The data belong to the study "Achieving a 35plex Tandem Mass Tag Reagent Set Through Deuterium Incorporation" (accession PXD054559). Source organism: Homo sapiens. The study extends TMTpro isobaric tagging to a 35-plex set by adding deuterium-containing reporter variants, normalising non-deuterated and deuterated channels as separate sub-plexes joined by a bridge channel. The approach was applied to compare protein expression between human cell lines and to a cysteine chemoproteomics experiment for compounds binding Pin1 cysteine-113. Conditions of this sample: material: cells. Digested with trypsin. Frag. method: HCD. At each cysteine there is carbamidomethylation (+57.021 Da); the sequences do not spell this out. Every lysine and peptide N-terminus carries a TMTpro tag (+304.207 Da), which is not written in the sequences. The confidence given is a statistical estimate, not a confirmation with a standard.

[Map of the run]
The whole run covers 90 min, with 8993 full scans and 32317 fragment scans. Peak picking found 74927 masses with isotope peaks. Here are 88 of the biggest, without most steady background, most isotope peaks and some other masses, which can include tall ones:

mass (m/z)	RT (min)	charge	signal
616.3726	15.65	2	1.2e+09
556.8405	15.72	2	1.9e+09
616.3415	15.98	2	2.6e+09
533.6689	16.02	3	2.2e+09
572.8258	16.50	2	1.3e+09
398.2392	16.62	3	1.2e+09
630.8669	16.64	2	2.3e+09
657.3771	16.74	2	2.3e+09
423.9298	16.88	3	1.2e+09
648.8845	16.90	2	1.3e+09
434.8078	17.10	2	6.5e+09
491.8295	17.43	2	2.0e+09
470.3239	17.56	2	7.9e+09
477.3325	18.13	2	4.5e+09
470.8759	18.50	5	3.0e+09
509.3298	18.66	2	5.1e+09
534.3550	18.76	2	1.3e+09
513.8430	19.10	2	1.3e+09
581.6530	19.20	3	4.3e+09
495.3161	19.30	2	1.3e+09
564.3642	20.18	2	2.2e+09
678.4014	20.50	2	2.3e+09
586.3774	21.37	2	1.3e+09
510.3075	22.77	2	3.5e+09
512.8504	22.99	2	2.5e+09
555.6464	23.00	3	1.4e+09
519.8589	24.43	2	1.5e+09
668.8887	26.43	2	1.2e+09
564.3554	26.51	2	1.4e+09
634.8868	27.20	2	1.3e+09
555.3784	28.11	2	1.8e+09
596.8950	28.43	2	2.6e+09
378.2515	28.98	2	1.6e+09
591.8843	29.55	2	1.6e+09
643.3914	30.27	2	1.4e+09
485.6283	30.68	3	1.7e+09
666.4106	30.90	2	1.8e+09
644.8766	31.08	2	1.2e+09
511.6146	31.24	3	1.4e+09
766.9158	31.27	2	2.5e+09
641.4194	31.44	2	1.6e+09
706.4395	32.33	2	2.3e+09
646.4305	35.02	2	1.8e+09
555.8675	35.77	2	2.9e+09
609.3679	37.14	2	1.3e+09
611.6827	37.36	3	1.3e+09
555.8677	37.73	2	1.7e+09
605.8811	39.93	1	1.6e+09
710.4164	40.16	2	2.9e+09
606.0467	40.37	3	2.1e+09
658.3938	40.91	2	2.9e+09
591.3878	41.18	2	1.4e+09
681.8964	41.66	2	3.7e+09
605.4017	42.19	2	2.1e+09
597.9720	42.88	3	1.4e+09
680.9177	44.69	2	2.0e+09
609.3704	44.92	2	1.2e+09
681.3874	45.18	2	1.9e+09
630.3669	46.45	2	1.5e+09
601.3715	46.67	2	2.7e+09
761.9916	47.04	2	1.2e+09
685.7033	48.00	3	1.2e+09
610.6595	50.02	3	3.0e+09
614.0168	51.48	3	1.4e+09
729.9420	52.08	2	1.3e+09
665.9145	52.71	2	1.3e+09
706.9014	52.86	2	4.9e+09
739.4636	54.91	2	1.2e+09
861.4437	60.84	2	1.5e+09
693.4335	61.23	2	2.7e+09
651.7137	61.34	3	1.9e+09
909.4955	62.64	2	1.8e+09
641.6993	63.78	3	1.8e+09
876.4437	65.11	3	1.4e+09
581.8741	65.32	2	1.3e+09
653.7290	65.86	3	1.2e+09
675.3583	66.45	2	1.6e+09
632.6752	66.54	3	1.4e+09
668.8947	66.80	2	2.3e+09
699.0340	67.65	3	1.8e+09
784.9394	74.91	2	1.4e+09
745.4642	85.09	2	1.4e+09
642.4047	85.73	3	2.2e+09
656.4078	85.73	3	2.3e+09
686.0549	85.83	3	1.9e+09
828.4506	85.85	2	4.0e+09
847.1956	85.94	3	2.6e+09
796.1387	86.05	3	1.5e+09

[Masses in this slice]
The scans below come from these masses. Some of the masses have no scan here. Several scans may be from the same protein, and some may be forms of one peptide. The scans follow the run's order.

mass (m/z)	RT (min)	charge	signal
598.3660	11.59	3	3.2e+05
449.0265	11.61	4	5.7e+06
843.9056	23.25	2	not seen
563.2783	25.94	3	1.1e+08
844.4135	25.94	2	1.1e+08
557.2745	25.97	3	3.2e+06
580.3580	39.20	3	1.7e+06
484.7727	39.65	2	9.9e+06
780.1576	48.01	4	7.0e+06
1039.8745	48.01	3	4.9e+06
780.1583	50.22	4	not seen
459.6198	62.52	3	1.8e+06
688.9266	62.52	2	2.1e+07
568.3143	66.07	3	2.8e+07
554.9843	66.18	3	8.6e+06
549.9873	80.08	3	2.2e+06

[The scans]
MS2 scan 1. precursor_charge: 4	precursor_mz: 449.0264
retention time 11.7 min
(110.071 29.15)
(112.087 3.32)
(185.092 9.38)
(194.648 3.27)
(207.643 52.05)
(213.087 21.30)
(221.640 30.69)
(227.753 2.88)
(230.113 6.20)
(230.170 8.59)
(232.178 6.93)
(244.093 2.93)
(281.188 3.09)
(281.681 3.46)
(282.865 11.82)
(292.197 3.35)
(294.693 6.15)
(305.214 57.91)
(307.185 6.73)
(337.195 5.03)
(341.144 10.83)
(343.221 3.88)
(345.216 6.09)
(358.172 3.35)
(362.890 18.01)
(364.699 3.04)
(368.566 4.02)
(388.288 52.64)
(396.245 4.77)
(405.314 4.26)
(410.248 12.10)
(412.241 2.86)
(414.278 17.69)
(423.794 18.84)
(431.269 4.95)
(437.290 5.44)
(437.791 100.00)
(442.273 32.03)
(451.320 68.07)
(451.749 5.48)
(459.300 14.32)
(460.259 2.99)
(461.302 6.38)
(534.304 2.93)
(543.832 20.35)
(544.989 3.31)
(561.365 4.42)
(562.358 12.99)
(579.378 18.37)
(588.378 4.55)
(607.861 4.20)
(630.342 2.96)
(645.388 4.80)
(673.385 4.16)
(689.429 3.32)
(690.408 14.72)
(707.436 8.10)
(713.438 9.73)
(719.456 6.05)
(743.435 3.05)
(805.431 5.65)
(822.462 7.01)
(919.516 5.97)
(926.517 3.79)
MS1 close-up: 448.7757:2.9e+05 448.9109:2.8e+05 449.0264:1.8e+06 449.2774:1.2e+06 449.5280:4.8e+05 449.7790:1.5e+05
Assignment: HKPDQQK - 0.99
Protein: Transketolase (TKT, P29401)
Peak labels:
(110.071 29.15) Imm-H
(112.087 3.32) none
(185.092 9.38) int. PD-CO
(194.648 3.27) none
(207.643 52.05) none
(213.087 21.30) int. PD
(221.640 30.69) b1(2+)
(227.753 2.88) none
(230.113 6.20) none
(230.170 8.59) none
(232.178 6.93) none
(244.093 2.93) int. DQ
(281.188 3.09) none
(281.681 3.46) y2-NH3(2+)
(282.865 11.82) none
(292.197 3.35) b2(3+)
(294.693 6.15) none
(305.214 57.91) whole tag
(307.185 6.73) none
(337.195 5.03) none
(341.144 10.83) int. PDQ
(343.221 3.88) none
(345.216 6.09) none
(358.172 3.35) none
(362.890 18.01) b4(3+)
(364.699 3.04) none
(368.566 4.02) none
(388.288 52.64) none
(396.245 4.77) none
(405.314 4.26) none
(410.248 12.10) none
(412.241 2.86) none
(414.278 17.69) a1
(423.794 18.84) none
(431.269 4.95) none
(437.290 5.44) none
(437.791 100.00) b2(2+)
(442.273 32.03) b1
(451.320 68.07) y1
(451.749 5.48) y5-NH3(2+)
(459.300 14.32) none
(460.259 2.99) y5(2+)
(461.302 6.38) none
(534.304 2.93) none
(543.832 20.35) b4(2+)
(544.989 3.31) none
(561.365 4.42) y2-H2O
(562.358 12.99) none
(579.378 18.37) y2
(588.378 4.55) none
(607.861 4.20) b5(2+)
(630.342 2.96) none
(645.388 4.80) int. KPD
(673.385 4.16) none
(689.429 3.32) y3-H2O
(690.408 14.72) y3-NH3
(707.436 8.10) y3
(713.438 9.73) none
(719.456 6.05) none
(743.435 3.05) none
(805.431 5.65) y4-NH3
(822.462 7.01) y4
(919.516 5.97) y5
(926.517 3.79) none

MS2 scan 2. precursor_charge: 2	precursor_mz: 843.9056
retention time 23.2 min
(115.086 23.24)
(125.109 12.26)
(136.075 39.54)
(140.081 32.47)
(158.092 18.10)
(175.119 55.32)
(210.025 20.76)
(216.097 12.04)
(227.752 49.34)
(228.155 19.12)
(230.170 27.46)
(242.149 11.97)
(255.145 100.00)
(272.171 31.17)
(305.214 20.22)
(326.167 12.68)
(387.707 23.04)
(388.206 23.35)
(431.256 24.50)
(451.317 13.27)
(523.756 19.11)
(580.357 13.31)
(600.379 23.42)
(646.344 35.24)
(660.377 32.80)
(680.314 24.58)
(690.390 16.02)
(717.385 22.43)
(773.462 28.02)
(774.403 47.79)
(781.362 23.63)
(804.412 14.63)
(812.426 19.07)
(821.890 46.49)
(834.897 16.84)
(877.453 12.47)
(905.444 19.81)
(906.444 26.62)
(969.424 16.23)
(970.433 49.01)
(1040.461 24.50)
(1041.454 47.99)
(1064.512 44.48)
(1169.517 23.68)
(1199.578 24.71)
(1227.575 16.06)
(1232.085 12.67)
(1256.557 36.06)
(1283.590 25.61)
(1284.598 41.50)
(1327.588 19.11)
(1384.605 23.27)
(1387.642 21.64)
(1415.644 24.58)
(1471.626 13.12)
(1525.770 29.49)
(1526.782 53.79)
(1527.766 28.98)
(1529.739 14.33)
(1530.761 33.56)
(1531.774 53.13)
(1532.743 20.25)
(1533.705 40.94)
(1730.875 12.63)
Assignment: GASQ[-17.0265]AGM[+15.9949]TGYGMPR - 0.25
Protein: Transgelin-2 (TAGLN2, P37802) (or a close relative), if the peptide is right
Peak labels:
(115.086 23.24) none
(125.109 12.26) none
(136.075 39.54) Imm-Y
(140.081 32.47) none
(158.092 18.10) y1-NH3
(175.119 55.32) y1
(210.025 20.76) none
(216.097 12.04) none
(227.752 49.34) none
(228.155 19.12) none
(230.170 27.46) none
(242.149 11.97) none
(255.145 100.00) y2-NH3
(272.171 31.17) y2
(305.214 20.22) none
(326.167 12.68) none
(387.707 23.04) none
(388.206 23.35) none
(431.256 24.50) none
(451.317 13.27) none
(523.756 19.11) none
(580.357 13.31) none
(600.379 23.42) none
(646.344 35.24) none
(660.377 32.80) none
(680.314 24.58) y6
(690.390 16.02) none
(717.385 22.43) none
(773.462 28.02) none
(774.403 47.79) none
(781.362 23.63) y7
(804.412 14.63) none
(812.426 19.07) none
(821.890 46.49) none
(834.897 16.84) p-H2O(2+)
(877.453 12.47) none
(905.444 19.81) none
(906.444 26.62) b7
(969.424 16.23) none
(970.433 49.01) none
(1040.461 24.50) none
(1041.454 47.99) none
(1064.512 44.48) b9
(1169.517 23.68) none
(1199.578 24.71) a10
(1227.575 16.06) b10
(1232.085 12.67) none
(1256.557 36.06) none
(1283.590 25.61) none
(1284.598 41.50) b11
(1327.588 19.11) none
(1384.605 23.27) none
(1387.642 21.64) a12
(1415.644 24.58) b12
(1471.626 13.12) none
(1525.770 29.49) none
(1526.782 53.79) none
(1527.766 28.98) none
(1529.739 14.33) none
(1530.761 33.56) none
(1531.774 53.13) none
(1532.743 20.25) none
(1533.705 40.94) none
(1730.875 12.63) none

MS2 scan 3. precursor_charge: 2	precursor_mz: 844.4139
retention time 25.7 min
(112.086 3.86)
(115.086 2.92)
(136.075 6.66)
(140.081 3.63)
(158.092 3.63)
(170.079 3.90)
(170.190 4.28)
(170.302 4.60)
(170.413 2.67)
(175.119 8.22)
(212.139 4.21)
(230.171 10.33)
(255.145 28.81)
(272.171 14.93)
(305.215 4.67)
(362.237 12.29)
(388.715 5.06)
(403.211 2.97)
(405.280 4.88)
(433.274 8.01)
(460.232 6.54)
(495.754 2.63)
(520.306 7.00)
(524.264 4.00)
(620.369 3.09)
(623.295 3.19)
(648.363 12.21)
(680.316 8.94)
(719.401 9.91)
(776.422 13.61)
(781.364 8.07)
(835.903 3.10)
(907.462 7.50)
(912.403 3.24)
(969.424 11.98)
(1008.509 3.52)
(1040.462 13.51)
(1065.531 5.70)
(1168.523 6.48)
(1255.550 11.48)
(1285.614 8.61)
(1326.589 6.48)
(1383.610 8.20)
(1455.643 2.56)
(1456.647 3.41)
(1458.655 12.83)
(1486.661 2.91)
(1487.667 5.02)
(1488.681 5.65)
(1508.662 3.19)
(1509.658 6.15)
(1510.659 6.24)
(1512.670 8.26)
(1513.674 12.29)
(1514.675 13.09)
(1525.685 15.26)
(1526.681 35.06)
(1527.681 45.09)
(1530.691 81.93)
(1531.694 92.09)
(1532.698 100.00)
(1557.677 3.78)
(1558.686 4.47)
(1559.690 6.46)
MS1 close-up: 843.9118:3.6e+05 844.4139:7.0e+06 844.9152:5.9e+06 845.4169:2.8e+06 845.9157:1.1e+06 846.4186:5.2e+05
Assignment: GASQAGMTGYGMPR - 0.99
Protein: Transgelin-2 (TAGLN2, P37802) (or a close relative)
Peak labels:
(112.086 3.86) Imm-R-NH3
(115.086 2.92) none
(136.075 6.66) Imm-Y
(140.081 3.63) none
(158.092 3.63) y1-NH3
(170.079 3.90) none
(170.190 4.28) none
(170.302 4.60) none
(170.413 2.67) none
(175.119 8.22) y1
(212.139 4.21) none
(230.171 10.33) none
(255.145 28.81) y2-NH3
(272.171 14.93) y2
(305.215 4.67) whole tag
(362.237 12.29) b1
(388.715 5.06) none
(403.211 2.97) y3
(405.280 4.88) a2
(433.274 8.01) b2
(460.232 6.54) y4
(495.754 2.63) none
(520.306 7.00) b3
(524.264 4.00) none
(620.369 3.09) a4
(623.295 3.19) y5
(648.363 12.21) b4
(680.316 8.94) y6
(719.401 9.91) b5
(776.422 13.61) b6
(781.364 8.07) y7
(835.903 3.10) p-NH3(2+)
(907.462 7.50) b7
(912.403 3.24) y8
(969.424 11.98) y9
(1008.509 3.52) b8
(1040.462 13.51) y10
(1065.531 5.70) b9
(1168.523 6.48) y11
(1255.550 11.48) y12
(1285.614 8.61) b11
(1326.589 6.48) y13
(1383.610 8.20) none
(1455.643 2.56) none
(1456.647 3.41) none
(1458.655 12.83) none
(1486.661 2.91) none
(1487.667 5.02) none
(1488.681 5.65) none
(1508.662 3.19) none
(1509.658 6.15) none
(1510.659 6.24) none
(1512.670 8.26) none
(1513.674 12.29) none
(1514.675 13.09) none
(1525.685 15.26) none
(1526.681 35.06) none
(1527.681 45.09) none
(1530.691 81.93) none
(1531.694 92.09) none
(1532.698 100.00) none
(1557.677 3.78) none
(1558.686 4.47) none
(1559.690 6.46) none

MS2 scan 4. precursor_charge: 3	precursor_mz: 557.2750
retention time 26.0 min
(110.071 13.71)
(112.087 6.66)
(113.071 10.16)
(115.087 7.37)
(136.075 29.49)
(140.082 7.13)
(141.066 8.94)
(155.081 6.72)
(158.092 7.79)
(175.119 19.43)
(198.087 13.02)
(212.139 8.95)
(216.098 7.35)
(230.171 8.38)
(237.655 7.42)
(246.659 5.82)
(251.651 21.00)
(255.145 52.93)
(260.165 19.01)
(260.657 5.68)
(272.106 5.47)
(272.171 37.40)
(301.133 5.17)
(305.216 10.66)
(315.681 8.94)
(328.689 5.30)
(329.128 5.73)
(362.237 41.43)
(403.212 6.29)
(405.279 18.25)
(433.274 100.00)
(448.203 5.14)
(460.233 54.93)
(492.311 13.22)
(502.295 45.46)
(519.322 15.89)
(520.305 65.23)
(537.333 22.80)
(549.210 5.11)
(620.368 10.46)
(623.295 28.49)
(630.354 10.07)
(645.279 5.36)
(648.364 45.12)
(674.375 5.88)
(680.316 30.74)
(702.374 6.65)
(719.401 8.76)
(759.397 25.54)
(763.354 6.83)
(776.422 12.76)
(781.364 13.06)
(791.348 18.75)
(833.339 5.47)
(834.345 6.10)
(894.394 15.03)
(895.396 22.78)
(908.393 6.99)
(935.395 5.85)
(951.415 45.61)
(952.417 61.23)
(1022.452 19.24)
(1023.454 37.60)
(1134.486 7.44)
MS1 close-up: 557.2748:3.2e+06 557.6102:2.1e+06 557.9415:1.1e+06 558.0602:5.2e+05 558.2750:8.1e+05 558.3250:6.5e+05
Against scan 3, this peptide measures about 18.01 Da lighter. Shared peaks include that scan's b5, b6, y1, y2, y3, y4, y5 and y6. Moved by the same mass: scan 3's y7 to 763.354, y8 to 894.394, y9 to 951.415, y10 to 1022.452.
Assignment: GASQAGMT[-18.0106]GYGMPR - 0.85
Protein: Transgelin-2 (TAGLN2, P37802) (or a close relative)
Peak labels:
(110.071 13.71) none
(112.087 6.66) Imm-R-NH3
(113.071 10.16) int. T[-18.0106]G-CO
(115.087 7.37) none
(136.075 29.49) Imm-Y
(140.082 7.13) none
(141.066 8.94) int. T[-18.0106]G
(155.081 6.72) none
(158.092 7.79) y1-NH3
(175.119 19.43) y1
(198.087 13.02) int. SQ-H2O
(212.139 8.95) none
(216.098 7.35) int. SQ
(230.171 8.38) none
(237.655 7.42) none
(246.659 5.82) none
(251.651 21.00) none
(255.145 52.93) y2-NH3
(260.165 19.01) none
(260.657 5.68) none
(272.106 5.47) int. GMT[-18.0106]
(272.171 37.40) y2
(301.133 5.17) none
(305.216 10.66) whole tag
(315.681 8.94) none
(328.689 5.30) none
(329.128 5.73) int. GMT[-18.0106]G
(362.237 41.43) b1
(403.212 6.29) y3
(405.279 18.25) a2
(433.274 100.00) b2
(448.203 5.14) none
(460.233 54.93) y4
(492.311 13.22) a3
(502.295 45.46) b3-H2O
(519.322 15.89) none
(520.305 65.23) b3
(537.333 22.80) none
(549.210 5.11) none
(620.368 10.46) a4
(623.295 28.49) y5
(630.354 10.07) b4-H2O
(645.279 5.36) none
(648.364 45.12) b4
(674.375 5.88) none
(680.316 30.74) y6
(702.374 6.65) b5-NH3
(719.401 8.76) b5
(759.397 25.54) b6-NH3
(763.354 6.83) y7
(776.422 12.76) b6
(781.364 13.06) none
(791.348 18.75) none
(833.339 5.47) none
(834.345 6.10) none
(894.394 15.03) y8
(895.396 22.78) none
(908.393 6.99) none
(935.395 5.85) none
(951.415 45.61) y9
(952.417 61.23) none
(1022.452 19.24) y10
(1023.454 37.60) none
(1134.486 7.44) none

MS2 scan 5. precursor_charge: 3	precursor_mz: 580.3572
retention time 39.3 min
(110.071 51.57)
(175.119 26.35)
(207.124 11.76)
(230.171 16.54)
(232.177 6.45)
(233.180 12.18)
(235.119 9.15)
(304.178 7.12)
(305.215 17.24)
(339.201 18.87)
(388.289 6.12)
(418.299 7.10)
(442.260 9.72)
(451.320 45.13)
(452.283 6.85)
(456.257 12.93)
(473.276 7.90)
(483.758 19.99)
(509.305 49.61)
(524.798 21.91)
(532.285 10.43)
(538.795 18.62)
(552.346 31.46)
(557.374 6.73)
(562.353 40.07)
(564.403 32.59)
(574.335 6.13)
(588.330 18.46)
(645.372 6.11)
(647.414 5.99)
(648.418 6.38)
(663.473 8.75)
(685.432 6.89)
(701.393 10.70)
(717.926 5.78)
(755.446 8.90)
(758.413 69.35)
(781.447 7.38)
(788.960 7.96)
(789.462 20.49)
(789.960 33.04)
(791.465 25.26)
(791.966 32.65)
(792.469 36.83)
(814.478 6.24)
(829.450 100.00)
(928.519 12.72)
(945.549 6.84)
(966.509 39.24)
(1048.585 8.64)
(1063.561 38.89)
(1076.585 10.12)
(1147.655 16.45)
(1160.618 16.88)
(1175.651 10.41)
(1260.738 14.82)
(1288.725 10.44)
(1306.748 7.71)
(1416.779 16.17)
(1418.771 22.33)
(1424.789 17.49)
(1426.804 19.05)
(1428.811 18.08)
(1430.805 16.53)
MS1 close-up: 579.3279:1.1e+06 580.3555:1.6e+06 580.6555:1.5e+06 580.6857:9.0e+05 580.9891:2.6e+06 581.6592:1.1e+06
Assignment: LRQENMVLK - 0.99
Protein: Sterol regulatory element-binding protein 2 (SREBF2, Q12772)
Peak labels:
(110.071 51.57) none
(175.119 26.35) none
(207.124 11.76) none
(230.171 16.54) none
(232.177 6.45) none
(233.180 12.18) none
(235.119 9.15) none
(304.178 7.12) none
(305.215 17.24) whole tag
(339.201 18.87) none
(388.289 6.12) none
(418.299 7.10) b1
(442.260 9.72) none
(451.320 45.13) y1
(452.283 6.85) none
(456.257 12.93) none
(473.276 7.90) b5(2+)
(483.758 19.99) none
(509.305 49.61) none
(524.798 21.91) none
(532.285 10.43) none
(538.795 18.62) b6(2+)
(552.346 31.46) none
(557.374 6.73) b2-NH3
(562.353 40.07) none
(564.403 32.59) y2
(574.335 6.13) none
(588.330 18.46) b7(2+)
(645.372 6.11) none
(647.414 5.99) none
(648.418 6.38) none
(663.473 8.75) y3
(685.432 6.89) b3-NH3
(701.393 10.70) none
(717.926 5.78) none
(755.446 8.90) none
(758.413 69.35) none
(781.447 7.38) none
(788.960 7.96) none
(789.462 20.49) none
(789.960 33.04) none
(791.465 25.26) none
(791.966 32.65) none
(792.469 36.83) none
(814.478 6.24) b4-NH3
(829.450 100.00) none
(928.519 12.72) b5-NH3
(945.549 6.84) b5
(966.509 39.24) none
(1048.585 8.64) a6
(1063.561 38.89) none
(1076.585 10.12) b6
(1147.655 16.45) y7-H2O
(1160.618 16.88) none
(1175.651 10.41) b7
(1260.738 14.82) none
(1288.725 10.44) none
(1306.748 7.71) none
(1416.779 16.17) none
(1418.771 22.33) none
(1424.789 17.49) none
(1426.804 19.05) none
(1428.811 18.08) none
(1430.805 16.53) none

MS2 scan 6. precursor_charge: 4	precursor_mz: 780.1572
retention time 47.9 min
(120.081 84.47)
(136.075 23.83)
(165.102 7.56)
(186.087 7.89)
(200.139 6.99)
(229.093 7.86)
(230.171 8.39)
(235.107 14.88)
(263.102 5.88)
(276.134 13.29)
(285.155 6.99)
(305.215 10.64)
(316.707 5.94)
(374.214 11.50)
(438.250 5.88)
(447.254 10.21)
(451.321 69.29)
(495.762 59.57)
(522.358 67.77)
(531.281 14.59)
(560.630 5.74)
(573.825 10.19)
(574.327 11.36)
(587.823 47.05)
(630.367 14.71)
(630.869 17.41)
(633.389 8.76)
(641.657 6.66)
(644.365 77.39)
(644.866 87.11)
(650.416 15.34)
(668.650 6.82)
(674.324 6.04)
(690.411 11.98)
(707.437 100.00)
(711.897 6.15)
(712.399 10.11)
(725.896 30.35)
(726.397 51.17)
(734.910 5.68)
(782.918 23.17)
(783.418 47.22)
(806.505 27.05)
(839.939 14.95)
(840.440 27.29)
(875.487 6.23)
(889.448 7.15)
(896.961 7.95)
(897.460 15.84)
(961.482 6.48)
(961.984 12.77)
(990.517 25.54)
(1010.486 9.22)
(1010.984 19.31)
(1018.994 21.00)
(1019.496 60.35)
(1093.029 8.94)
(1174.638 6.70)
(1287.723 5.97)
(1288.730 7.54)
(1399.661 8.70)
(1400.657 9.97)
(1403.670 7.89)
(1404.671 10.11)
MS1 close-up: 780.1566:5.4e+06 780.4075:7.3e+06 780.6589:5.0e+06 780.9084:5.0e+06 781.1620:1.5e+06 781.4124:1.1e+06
Assignment: TSRPEN[+0.9840]AIIYNNNEDFQVGQAK - 0.99
Protein: Transketolase (TKT, P29401)
Peak labels:
(120.081 84.47) Imm-F
(136.075 23.83) Imm-Y
(165.102 7.56) none
(186.087 7.89) int. GQ
(200.139 6.99) none
(229.093 7.86) int. NN
(230.171 8.39) none
(235.107 14.88) int. DF-CO
(263.102 5.88) int. DF
(276.134 13.29) int. FQ
(285.155 6.99) int. QVG
(305.215 10.64) whole tag
(316.707 5.94) none
(374.214 11.50) none
(438.250 5.88) b5(2+)
(447.254 10.21) none
(451.321 69.29) y1
(495.762 59.57) b6(2+)
(522.358 67.77) y2
(531.281 14.59) b7(2+)
(560.630 5.74) none
(573.825 10.19) none
(574.327 11.36) none
(587.823 47.05) b8(2+)
(630.367 14.71) none
(630.869 17.41) none
(633.389 8.76) y3-NH3
(641.657 6.66) none
(644.365 77.39) b9(2+)
(644.866 87.11) b9(2+) 13C
(650.416 15.34) y3
(668.650 6.82) none
(674.324 6.04) none
(690.411 11.98) y4-NH3
(707.437 100.00) y4
(711.897 6.15) none
(712.399 10.11) none
(725.896 30.35) b10(2+)
(726.397 51.17) b10(2+) 13C
(734.910 5.68) none
(782.918 23.17) b11(2+)
(783.418 47.22) none
(806.505 27.05) y5
(839.939 14.95) b12(2+)
(840.440 27.29) b12(2+) 13C
(875.487 6.23) b5
(889.448 7.15) none
(896.961 7.95) b13(2+)
(897.460 15.84) b13(2+) 13C
(961.482 6.48) b14(2+)
(961.984 12.77) b14(2+) 13C
(990.517 25.54) b6
(1010.486 9.22) b15-NH3(2+)
(1010.984 19.31) b15-NH3(2+) 13C
(1018.994 21.00) b15(2+)
(1019.496 60.35) none
(1093.029 8.94) none
(1174.638 6.70) b8
(1287.723 5.97) b9
(1288.730 7.54) b9 13C
(1399.661 8.70) none
(1400.657 9.97) none
(1403.670 7.89) none
(1404.671 10.11) none

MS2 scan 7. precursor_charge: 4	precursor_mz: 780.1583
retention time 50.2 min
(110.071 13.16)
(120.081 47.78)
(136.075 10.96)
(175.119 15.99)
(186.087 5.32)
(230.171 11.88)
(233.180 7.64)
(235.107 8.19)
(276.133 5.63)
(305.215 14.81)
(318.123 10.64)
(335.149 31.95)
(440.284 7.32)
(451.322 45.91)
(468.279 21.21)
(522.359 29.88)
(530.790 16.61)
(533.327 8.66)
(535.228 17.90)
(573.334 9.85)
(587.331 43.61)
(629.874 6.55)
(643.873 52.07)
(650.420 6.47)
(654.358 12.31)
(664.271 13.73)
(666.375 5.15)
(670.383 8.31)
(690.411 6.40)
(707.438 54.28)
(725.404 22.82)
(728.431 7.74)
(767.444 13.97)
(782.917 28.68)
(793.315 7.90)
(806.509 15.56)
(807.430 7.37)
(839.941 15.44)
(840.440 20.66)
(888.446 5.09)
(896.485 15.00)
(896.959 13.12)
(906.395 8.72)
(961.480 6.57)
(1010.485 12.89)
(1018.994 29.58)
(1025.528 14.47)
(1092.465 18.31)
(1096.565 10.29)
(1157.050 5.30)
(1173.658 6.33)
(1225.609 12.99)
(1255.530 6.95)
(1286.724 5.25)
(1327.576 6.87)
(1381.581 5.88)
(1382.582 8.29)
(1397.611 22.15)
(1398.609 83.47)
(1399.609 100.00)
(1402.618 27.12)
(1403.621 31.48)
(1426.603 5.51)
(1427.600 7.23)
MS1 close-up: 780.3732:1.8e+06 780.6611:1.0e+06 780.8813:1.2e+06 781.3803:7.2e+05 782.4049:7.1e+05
The same precursor as scan 6, but 2 min later. A modification may sit on another residue here, which would move the fragments between the two sites. Recurring here: scan 6's b13(2+), b14(2+), b15(2+), y1, y2, y3, y4 and y5.
Assignment: TSRPENAIIYN[+0.9840]NNEDFQVGQAK - 0.90 or TSRPENAIIYNN[+0.9840]NEDFQVGQAK - 0.10
These differ only in where the modification sits.
Protein: Transketolase (TKT, P29401)
Peak labels (best match):
(110.071 13.16) none
(120.081 47.78) Imm-F
(136.075 10.96) Imm-Y
(175.119 15.99) none
(186.087 5.32) int. NA
(230.171 11.88) none
(233.180 7.64) none
(235.107 8.19) none
(276.133 5.63) int. FQ
(305.215 14.81) whole tag
(318.123 10.64) none
(335.149 31.95) none
(440.284 7.32) none
(451.322 45.91) y1
(468.279 21.21) none
(522.359 29.88) y2
(530.790 16.61) b7(2+)
(533.327 8.66) none
(535.228 17.90) none
(573.334 9.85) none
(587.331 43.61) b8(2+)
(629.874 6.55) none
(643.873 52.07) b9(2+)
(650.420 6.47) y3
(654.358 12.31) y9-H2O(2+)
(664.271 13.73) none
(666.375 5.15) none
(670.383 8.31) none
(690.411 6.40) y4-NH3
(707.438 54.28) y4
(725.404 22.82) b10(2+)
(728.431 7.74) b4-H2O
(767.444 13.97) none
(782.917 28.68) b11(2+)
(793.315 7.90) none
(806.509 15.56) y5
(807.430 7.37) none
(839.941 15.44) b12(2+)
(840.440 20.66) b12(2+) 13C
(888.446 5.09) b13-NH3(2+)
(896.485 15.00) none
(896.959 13.12) b13(2+)
(906.395 8.72) none
(961.480 6.57) b14(2+)
(1010.485 12.89) b15-NH3(2+)
(1018.994 29.58) b15(2+)
(1025.528 14.47) none
(1092.465 18.31) none
(1096.565 10.29) none
(1157.050 5.30) none
(1173.658 6.33) b8
(1225.609 12.99) b19-H2O(2+)
(1255.530 6.95) none
(1286.724 5.25) b9
(1327.576 6.87) none
(1381.581 5.88) none
(1382.582 8.29) none
(1397.611 22.15) none
(1398.609 83.47) none
(1399.609 100.00) none
(1402.618 27.12) none
(1403.621 31.48) none
(1426.603 5.51) none
(1427.600 7.23) none

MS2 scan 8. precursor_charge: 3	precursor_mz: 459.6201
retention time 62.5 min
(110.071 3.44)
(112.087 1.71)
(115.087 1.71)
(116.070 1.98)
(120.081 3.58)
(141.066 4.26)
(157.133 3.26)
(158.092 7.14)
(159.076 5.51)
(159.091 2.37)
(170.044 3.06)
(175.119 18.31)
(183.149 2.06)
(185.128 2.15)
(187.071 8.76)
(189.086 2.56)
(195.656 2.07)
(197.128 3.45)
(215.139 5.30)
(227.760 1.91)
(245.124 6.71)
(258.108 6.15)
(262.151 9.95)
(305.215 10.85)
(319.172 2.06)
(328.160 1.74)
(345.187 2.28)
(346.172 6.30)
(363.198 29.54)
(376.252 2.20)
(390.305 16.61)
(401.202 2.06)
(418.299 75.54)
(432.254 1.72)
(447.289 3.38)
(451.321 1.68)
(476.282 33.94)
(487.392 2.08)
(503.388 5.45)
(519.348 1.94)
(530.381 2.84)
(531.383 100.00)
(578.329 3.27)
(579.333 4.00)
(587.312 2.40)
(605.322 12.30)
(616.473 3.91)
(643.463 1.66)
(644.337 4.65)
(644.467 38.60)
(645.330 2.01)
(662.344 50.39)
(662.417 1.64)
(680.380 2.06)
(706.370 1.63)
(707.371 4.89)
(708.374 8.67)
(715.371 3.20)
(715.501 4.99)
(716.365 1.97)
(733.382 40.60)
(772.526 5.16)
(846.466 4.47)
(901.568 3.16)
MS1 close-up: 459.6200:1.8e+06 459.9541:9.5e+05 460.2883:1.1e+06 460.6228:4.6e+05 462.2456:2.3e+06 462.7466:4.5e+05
Assignment: ILLAGEITSR - 0.99
Protein: S-adenosylmethionine synthase isoform type-2 (MAT2A, P31153)
Peak labels:
(110.071 3.44) none
(112.087 1.71) Imm-R-NH3
(115.087 1.71) none
(116.070 1.98) none
(120.081 3.58) none
(141.066 4.26) none
(157.133 3.26) int. LA-CO
(158.092 7.14) y1-NH3
(159.076 5.51) int. GE-CO
(159.091 2.37) none
(170.044 3.06) none
(175.119 18.31) y1
(183.149 2.06) none
(185.128 2.15) int. LA
(187.071 8.76) int. GE
(189.086 2.56) int. TS
(195.656 2.07) none
(197.128 3.45) int. IT-H2O
(215.139 5.30) int. IT
(227.760 1.91) none
(245.124 6.71) y2-NH3
(258.108 6.15) int. AGE
(262.151 9.95) y2
(305.215 10.85) whole tag
(319.172 2.06) none
(328.160 1.74) none
(345.187 2.28) y3-H2O
(346.172 6.30) y3-NH3
(363.198 29.54) y3
(376.252 2.20) none
(390.305 16.61) a1
(401.202 2.06) int. GEIT
(418.299 75.54) b1
(432.254 1.72) none
(447.289 3.38) none
(451.321 1.68) none
(476.282 33.94) y4
(487.392 2.08) none
(503.388 5.45) a2
(519.348 1.94) none
(530.381 2.84) none
(531.383 100.00) b2
(578.329 3.27) none
(579.333 4.00) none
(587.312 2.40) y5-H2O
(605.322 12.30) y5
(616.473 3.91) a3
(643.463 1.66) none
(644.337 4.65) y6-H2O
(644.467 38.60) b3
(645.330 2.01) none
(662.344 50.39) y6
(662.417 1.64) none
(680.380 2.06) none
(706.370 1.63) none
(707.371 4.89) none
(708.374 8.67) none
(715.371 3.20) y7-H2O
(715.501 4.99) b4
(716.365 1.97) none
(733.382 40.60) y7
(772.526 5.16) b5
(846.466 4.47) y8
(901.568 3.16) b6

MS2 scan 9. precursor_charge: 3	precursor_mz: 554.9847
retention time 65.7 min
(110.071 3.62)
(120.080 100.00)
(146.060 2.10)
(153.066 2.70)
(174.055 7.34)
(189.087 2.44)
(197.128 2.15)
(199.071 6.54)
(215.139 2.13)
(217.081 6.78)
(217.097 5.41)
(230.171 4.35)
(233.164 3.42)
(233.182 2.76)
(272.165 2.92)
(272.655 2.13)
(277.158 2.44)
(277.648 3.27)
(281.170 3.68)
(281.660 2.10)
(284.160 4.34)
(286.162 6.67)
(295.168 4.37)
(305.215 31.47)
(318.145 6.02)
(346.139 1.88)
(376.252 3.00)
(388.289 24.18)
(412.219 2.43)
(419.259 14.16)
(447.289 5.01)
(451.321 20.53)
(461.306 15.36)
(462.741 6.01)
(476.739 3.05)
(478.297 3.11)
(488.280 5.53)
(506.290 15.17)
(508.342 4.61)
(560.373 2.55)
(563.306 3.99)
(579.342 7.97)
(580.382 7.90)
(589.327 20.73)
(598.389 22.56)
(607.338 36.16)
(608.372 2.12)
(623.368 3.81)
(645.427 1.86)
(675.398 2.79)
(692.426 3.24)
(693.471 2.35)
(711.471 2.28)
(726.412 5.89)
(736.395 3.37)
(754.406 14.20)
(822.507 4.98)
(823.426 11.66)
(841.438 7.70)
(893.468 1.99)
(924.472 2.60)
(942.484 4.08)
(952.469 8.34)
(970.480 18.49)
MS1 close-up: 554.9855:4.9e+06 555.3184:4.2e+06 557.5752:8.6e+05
Assignment: no peptide assigned

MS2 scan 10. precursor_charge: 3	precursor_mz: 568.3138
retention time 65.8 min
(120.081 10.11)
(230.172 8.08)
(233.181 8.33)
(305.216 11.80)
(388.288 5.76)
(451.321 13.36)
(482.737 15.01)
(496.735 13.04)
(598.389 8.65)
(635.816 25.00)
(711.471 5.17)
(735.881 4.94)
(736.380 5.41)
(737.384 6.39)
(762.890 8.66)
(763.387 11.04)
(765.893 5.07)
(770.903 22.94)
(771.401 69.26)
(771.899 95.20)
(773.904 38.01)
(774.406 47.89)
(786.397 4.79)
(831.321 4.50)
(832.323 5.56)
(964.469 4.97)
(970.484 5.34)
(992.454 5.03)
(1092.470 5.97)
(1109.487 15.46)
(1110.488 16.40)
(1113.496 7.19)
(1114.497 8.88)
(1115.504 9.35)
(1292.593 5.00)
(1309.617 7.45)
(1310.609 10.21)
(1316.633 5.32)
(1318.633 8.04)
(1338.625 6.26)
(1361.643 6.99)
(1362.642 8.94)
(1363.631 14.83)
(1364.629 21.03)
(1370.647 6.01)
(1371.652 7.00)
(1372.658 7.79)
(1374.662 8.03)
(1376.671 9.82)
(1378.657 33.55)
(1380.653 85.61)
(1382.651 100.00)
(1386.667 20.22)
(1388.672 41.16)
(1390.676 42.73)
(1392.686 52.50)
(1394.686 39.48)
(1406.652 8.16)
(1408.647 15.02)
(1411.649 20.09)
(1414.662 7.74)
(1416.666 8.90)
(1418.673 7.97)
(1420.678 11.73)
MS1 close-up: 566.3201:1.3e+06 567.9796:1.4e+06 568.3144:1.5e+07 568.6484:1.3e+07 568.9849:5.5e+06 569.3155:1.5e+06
Assignment: unknown

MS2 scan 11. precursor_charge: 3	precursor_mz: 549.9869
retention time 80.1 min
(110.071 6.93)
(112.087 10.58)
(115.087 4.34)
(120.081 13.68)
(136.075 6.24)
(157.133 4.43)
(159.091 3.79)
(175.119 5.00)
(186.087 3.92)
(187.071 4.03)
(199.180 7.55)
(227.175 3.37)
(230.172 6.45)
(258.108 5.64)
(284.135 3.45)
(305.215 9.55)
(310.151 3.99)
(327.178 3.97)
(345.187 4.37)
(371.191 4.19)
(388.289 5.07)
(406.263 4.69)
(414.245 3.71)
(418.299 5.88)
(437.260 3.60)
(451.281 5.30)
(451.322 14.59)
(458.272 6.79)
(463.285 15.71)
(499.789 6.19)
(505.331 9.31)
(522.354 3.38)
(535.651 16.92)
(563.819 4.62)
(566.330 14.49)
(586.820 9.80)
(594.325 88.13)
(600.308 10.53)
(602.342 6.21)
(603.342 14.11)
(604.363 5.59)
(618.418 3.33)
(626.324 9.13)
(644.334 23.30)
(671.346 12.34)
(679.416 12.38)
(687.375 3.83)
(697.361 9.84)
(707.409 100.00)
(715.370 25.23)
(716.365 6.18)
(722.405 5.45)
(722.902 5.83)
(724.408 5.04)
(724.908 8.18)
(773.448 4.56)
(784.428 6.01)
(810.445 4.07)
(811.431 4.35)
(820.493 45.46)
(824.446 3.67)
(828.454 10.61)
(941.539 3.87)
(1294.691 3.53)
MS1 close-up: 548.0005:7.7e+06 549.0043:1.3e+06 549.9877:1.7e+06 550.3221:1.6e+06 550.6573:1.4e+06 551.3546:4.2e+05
Assignment: TGMILLAGEIT[-18.0106]SR - 0.55 or TGMILLAGEITS[-18.0106]R - 0.35
These differ only in where the modification sits.
Protein: S-adenosylmethionine synthase isoform type-2 (MAT2A, P31153)
Peak labels (best match):
(110.071 6.93) none
(112.087 10.58) Imm-R-NH3
(115.087 4.34) none
(120.081 13.68) none
(136.075 6.24) none
(157.133 4.43) none
(159.091 3.79) none
(175.119 5.00) y1
(186.087 3.92) none
(187.071 4.03) int. GE
(199.180 7.55) int. IL-CO
(227.175 3.37) int. IL
(230.172 6.45) none
(258.108 5.64) int. AGE
(284.135 3.45) none
(305.215 9.55) whole tag
(310.151 3.99) none
(327.178 3.97) y3-H2O
(345.187 4.37) y3
(371.191 4.19) int. LAGE
(388.289 5.07) none
(406.263 4.69) b1
(414.245 3.71) none
(418.299 5.88) none
(437.260 3.60) none
(451.281 5.30) none
(451.322 14.59) none
(458.272 6.79) y4
(463.285 15.71) b2
(499.789 6.19) none
(505.331 9.31) none
(522.354 3.38) none
(535.651 16.92) none
(563.819 4.62) none
(566.330 14.49) a3
(586.820 9.80) none
(594.325 88.13) b3
(600.308 10.53) none
(602.342 6.21) none
(603.342 14.11) none
(604.363 5.59) none
(618.418 3.33) none
(626.324 9.13) y6-H2O
(644.334 23.30) y6
(671.346 12.34) none
(679.416 12.38) a4
(687.375 3.83) none
(697.361 9.84) y7-H2O
(707.409 100.00) b4
(715.370 25.23) y7
(716.365 6.18) none
(722.405 5.45) none
(722.902 5.83) none
(724.408 5.04) none
(724.908 8.18) none
(773.448 4.56) none
(784.428 6.01) none
(810.445 4.07) y8-H2O
(811.431 4.35) y8-NH3
(820.493 45.46) b5
(824.446 3.67) none
(828.454 10.61) y8
(941.539 3.87) y9
(1294.691 3.53) none

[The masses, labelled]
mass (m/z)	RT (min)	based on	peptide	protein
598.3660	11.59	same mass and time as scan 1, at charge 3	HKPDQQK	TKT
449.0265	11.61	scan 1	HKPDQQK	TKT
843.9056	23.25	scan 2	GASQ[-17.0265]AGM[+15.9949]TGYGMPR (only a guess)	TAGLN2 (or a close relative), if the peptide is right
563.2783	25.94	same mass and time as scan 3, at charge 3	GASQAGMTGYGMPR	TAGLN2 (or a close relative)
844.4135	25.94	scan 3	GASQAGMTGYGMPR	TAGLN2 (or a close relative)
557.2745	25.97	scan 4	GASQAGMT[-18.0106]GYGMPR	TAGLN2 (or a close relative)
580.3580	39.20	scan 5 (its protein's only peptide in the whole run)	LRQENMVLK	SREBF2 (rests on one peptide)
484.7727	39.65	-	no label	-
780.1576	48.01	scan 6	TSRPEN[+0.9840]AIIYNNNEDFQVGQAK	TKT
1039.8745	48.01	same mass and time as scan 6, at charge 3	TSRPEN[+0.9840]AIIYNNNEDFQVGQAK	TKT
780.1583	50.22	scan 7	TSRPENAIIYN[+0.9840]NNEDFQVGQAK (site uncertain)	TKT
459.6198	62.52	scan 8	ILLAGEITSR	MAT2A
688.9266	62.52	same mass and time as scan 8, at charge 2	ILLAGEITSR	MAT2A
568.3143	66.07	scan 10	no label	-
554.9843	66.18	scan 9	no label	-
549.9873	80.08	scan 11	TGMILLAGEIT[-18.0106]SR (site uncertain)	MAT2A

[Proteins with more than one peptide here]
- Scans 1, 6 and 7: 2 peptides of Transketolase (TKT, P29401). These scans cover residues 5-11 and 472-493 of its 623 residues.
- Scans 8 and 11: 2 peptides of S-adenosylmethionine synthase isoform type-2 (MAT2A, P31153). These scans cover residues 62-74 of its 395 residues.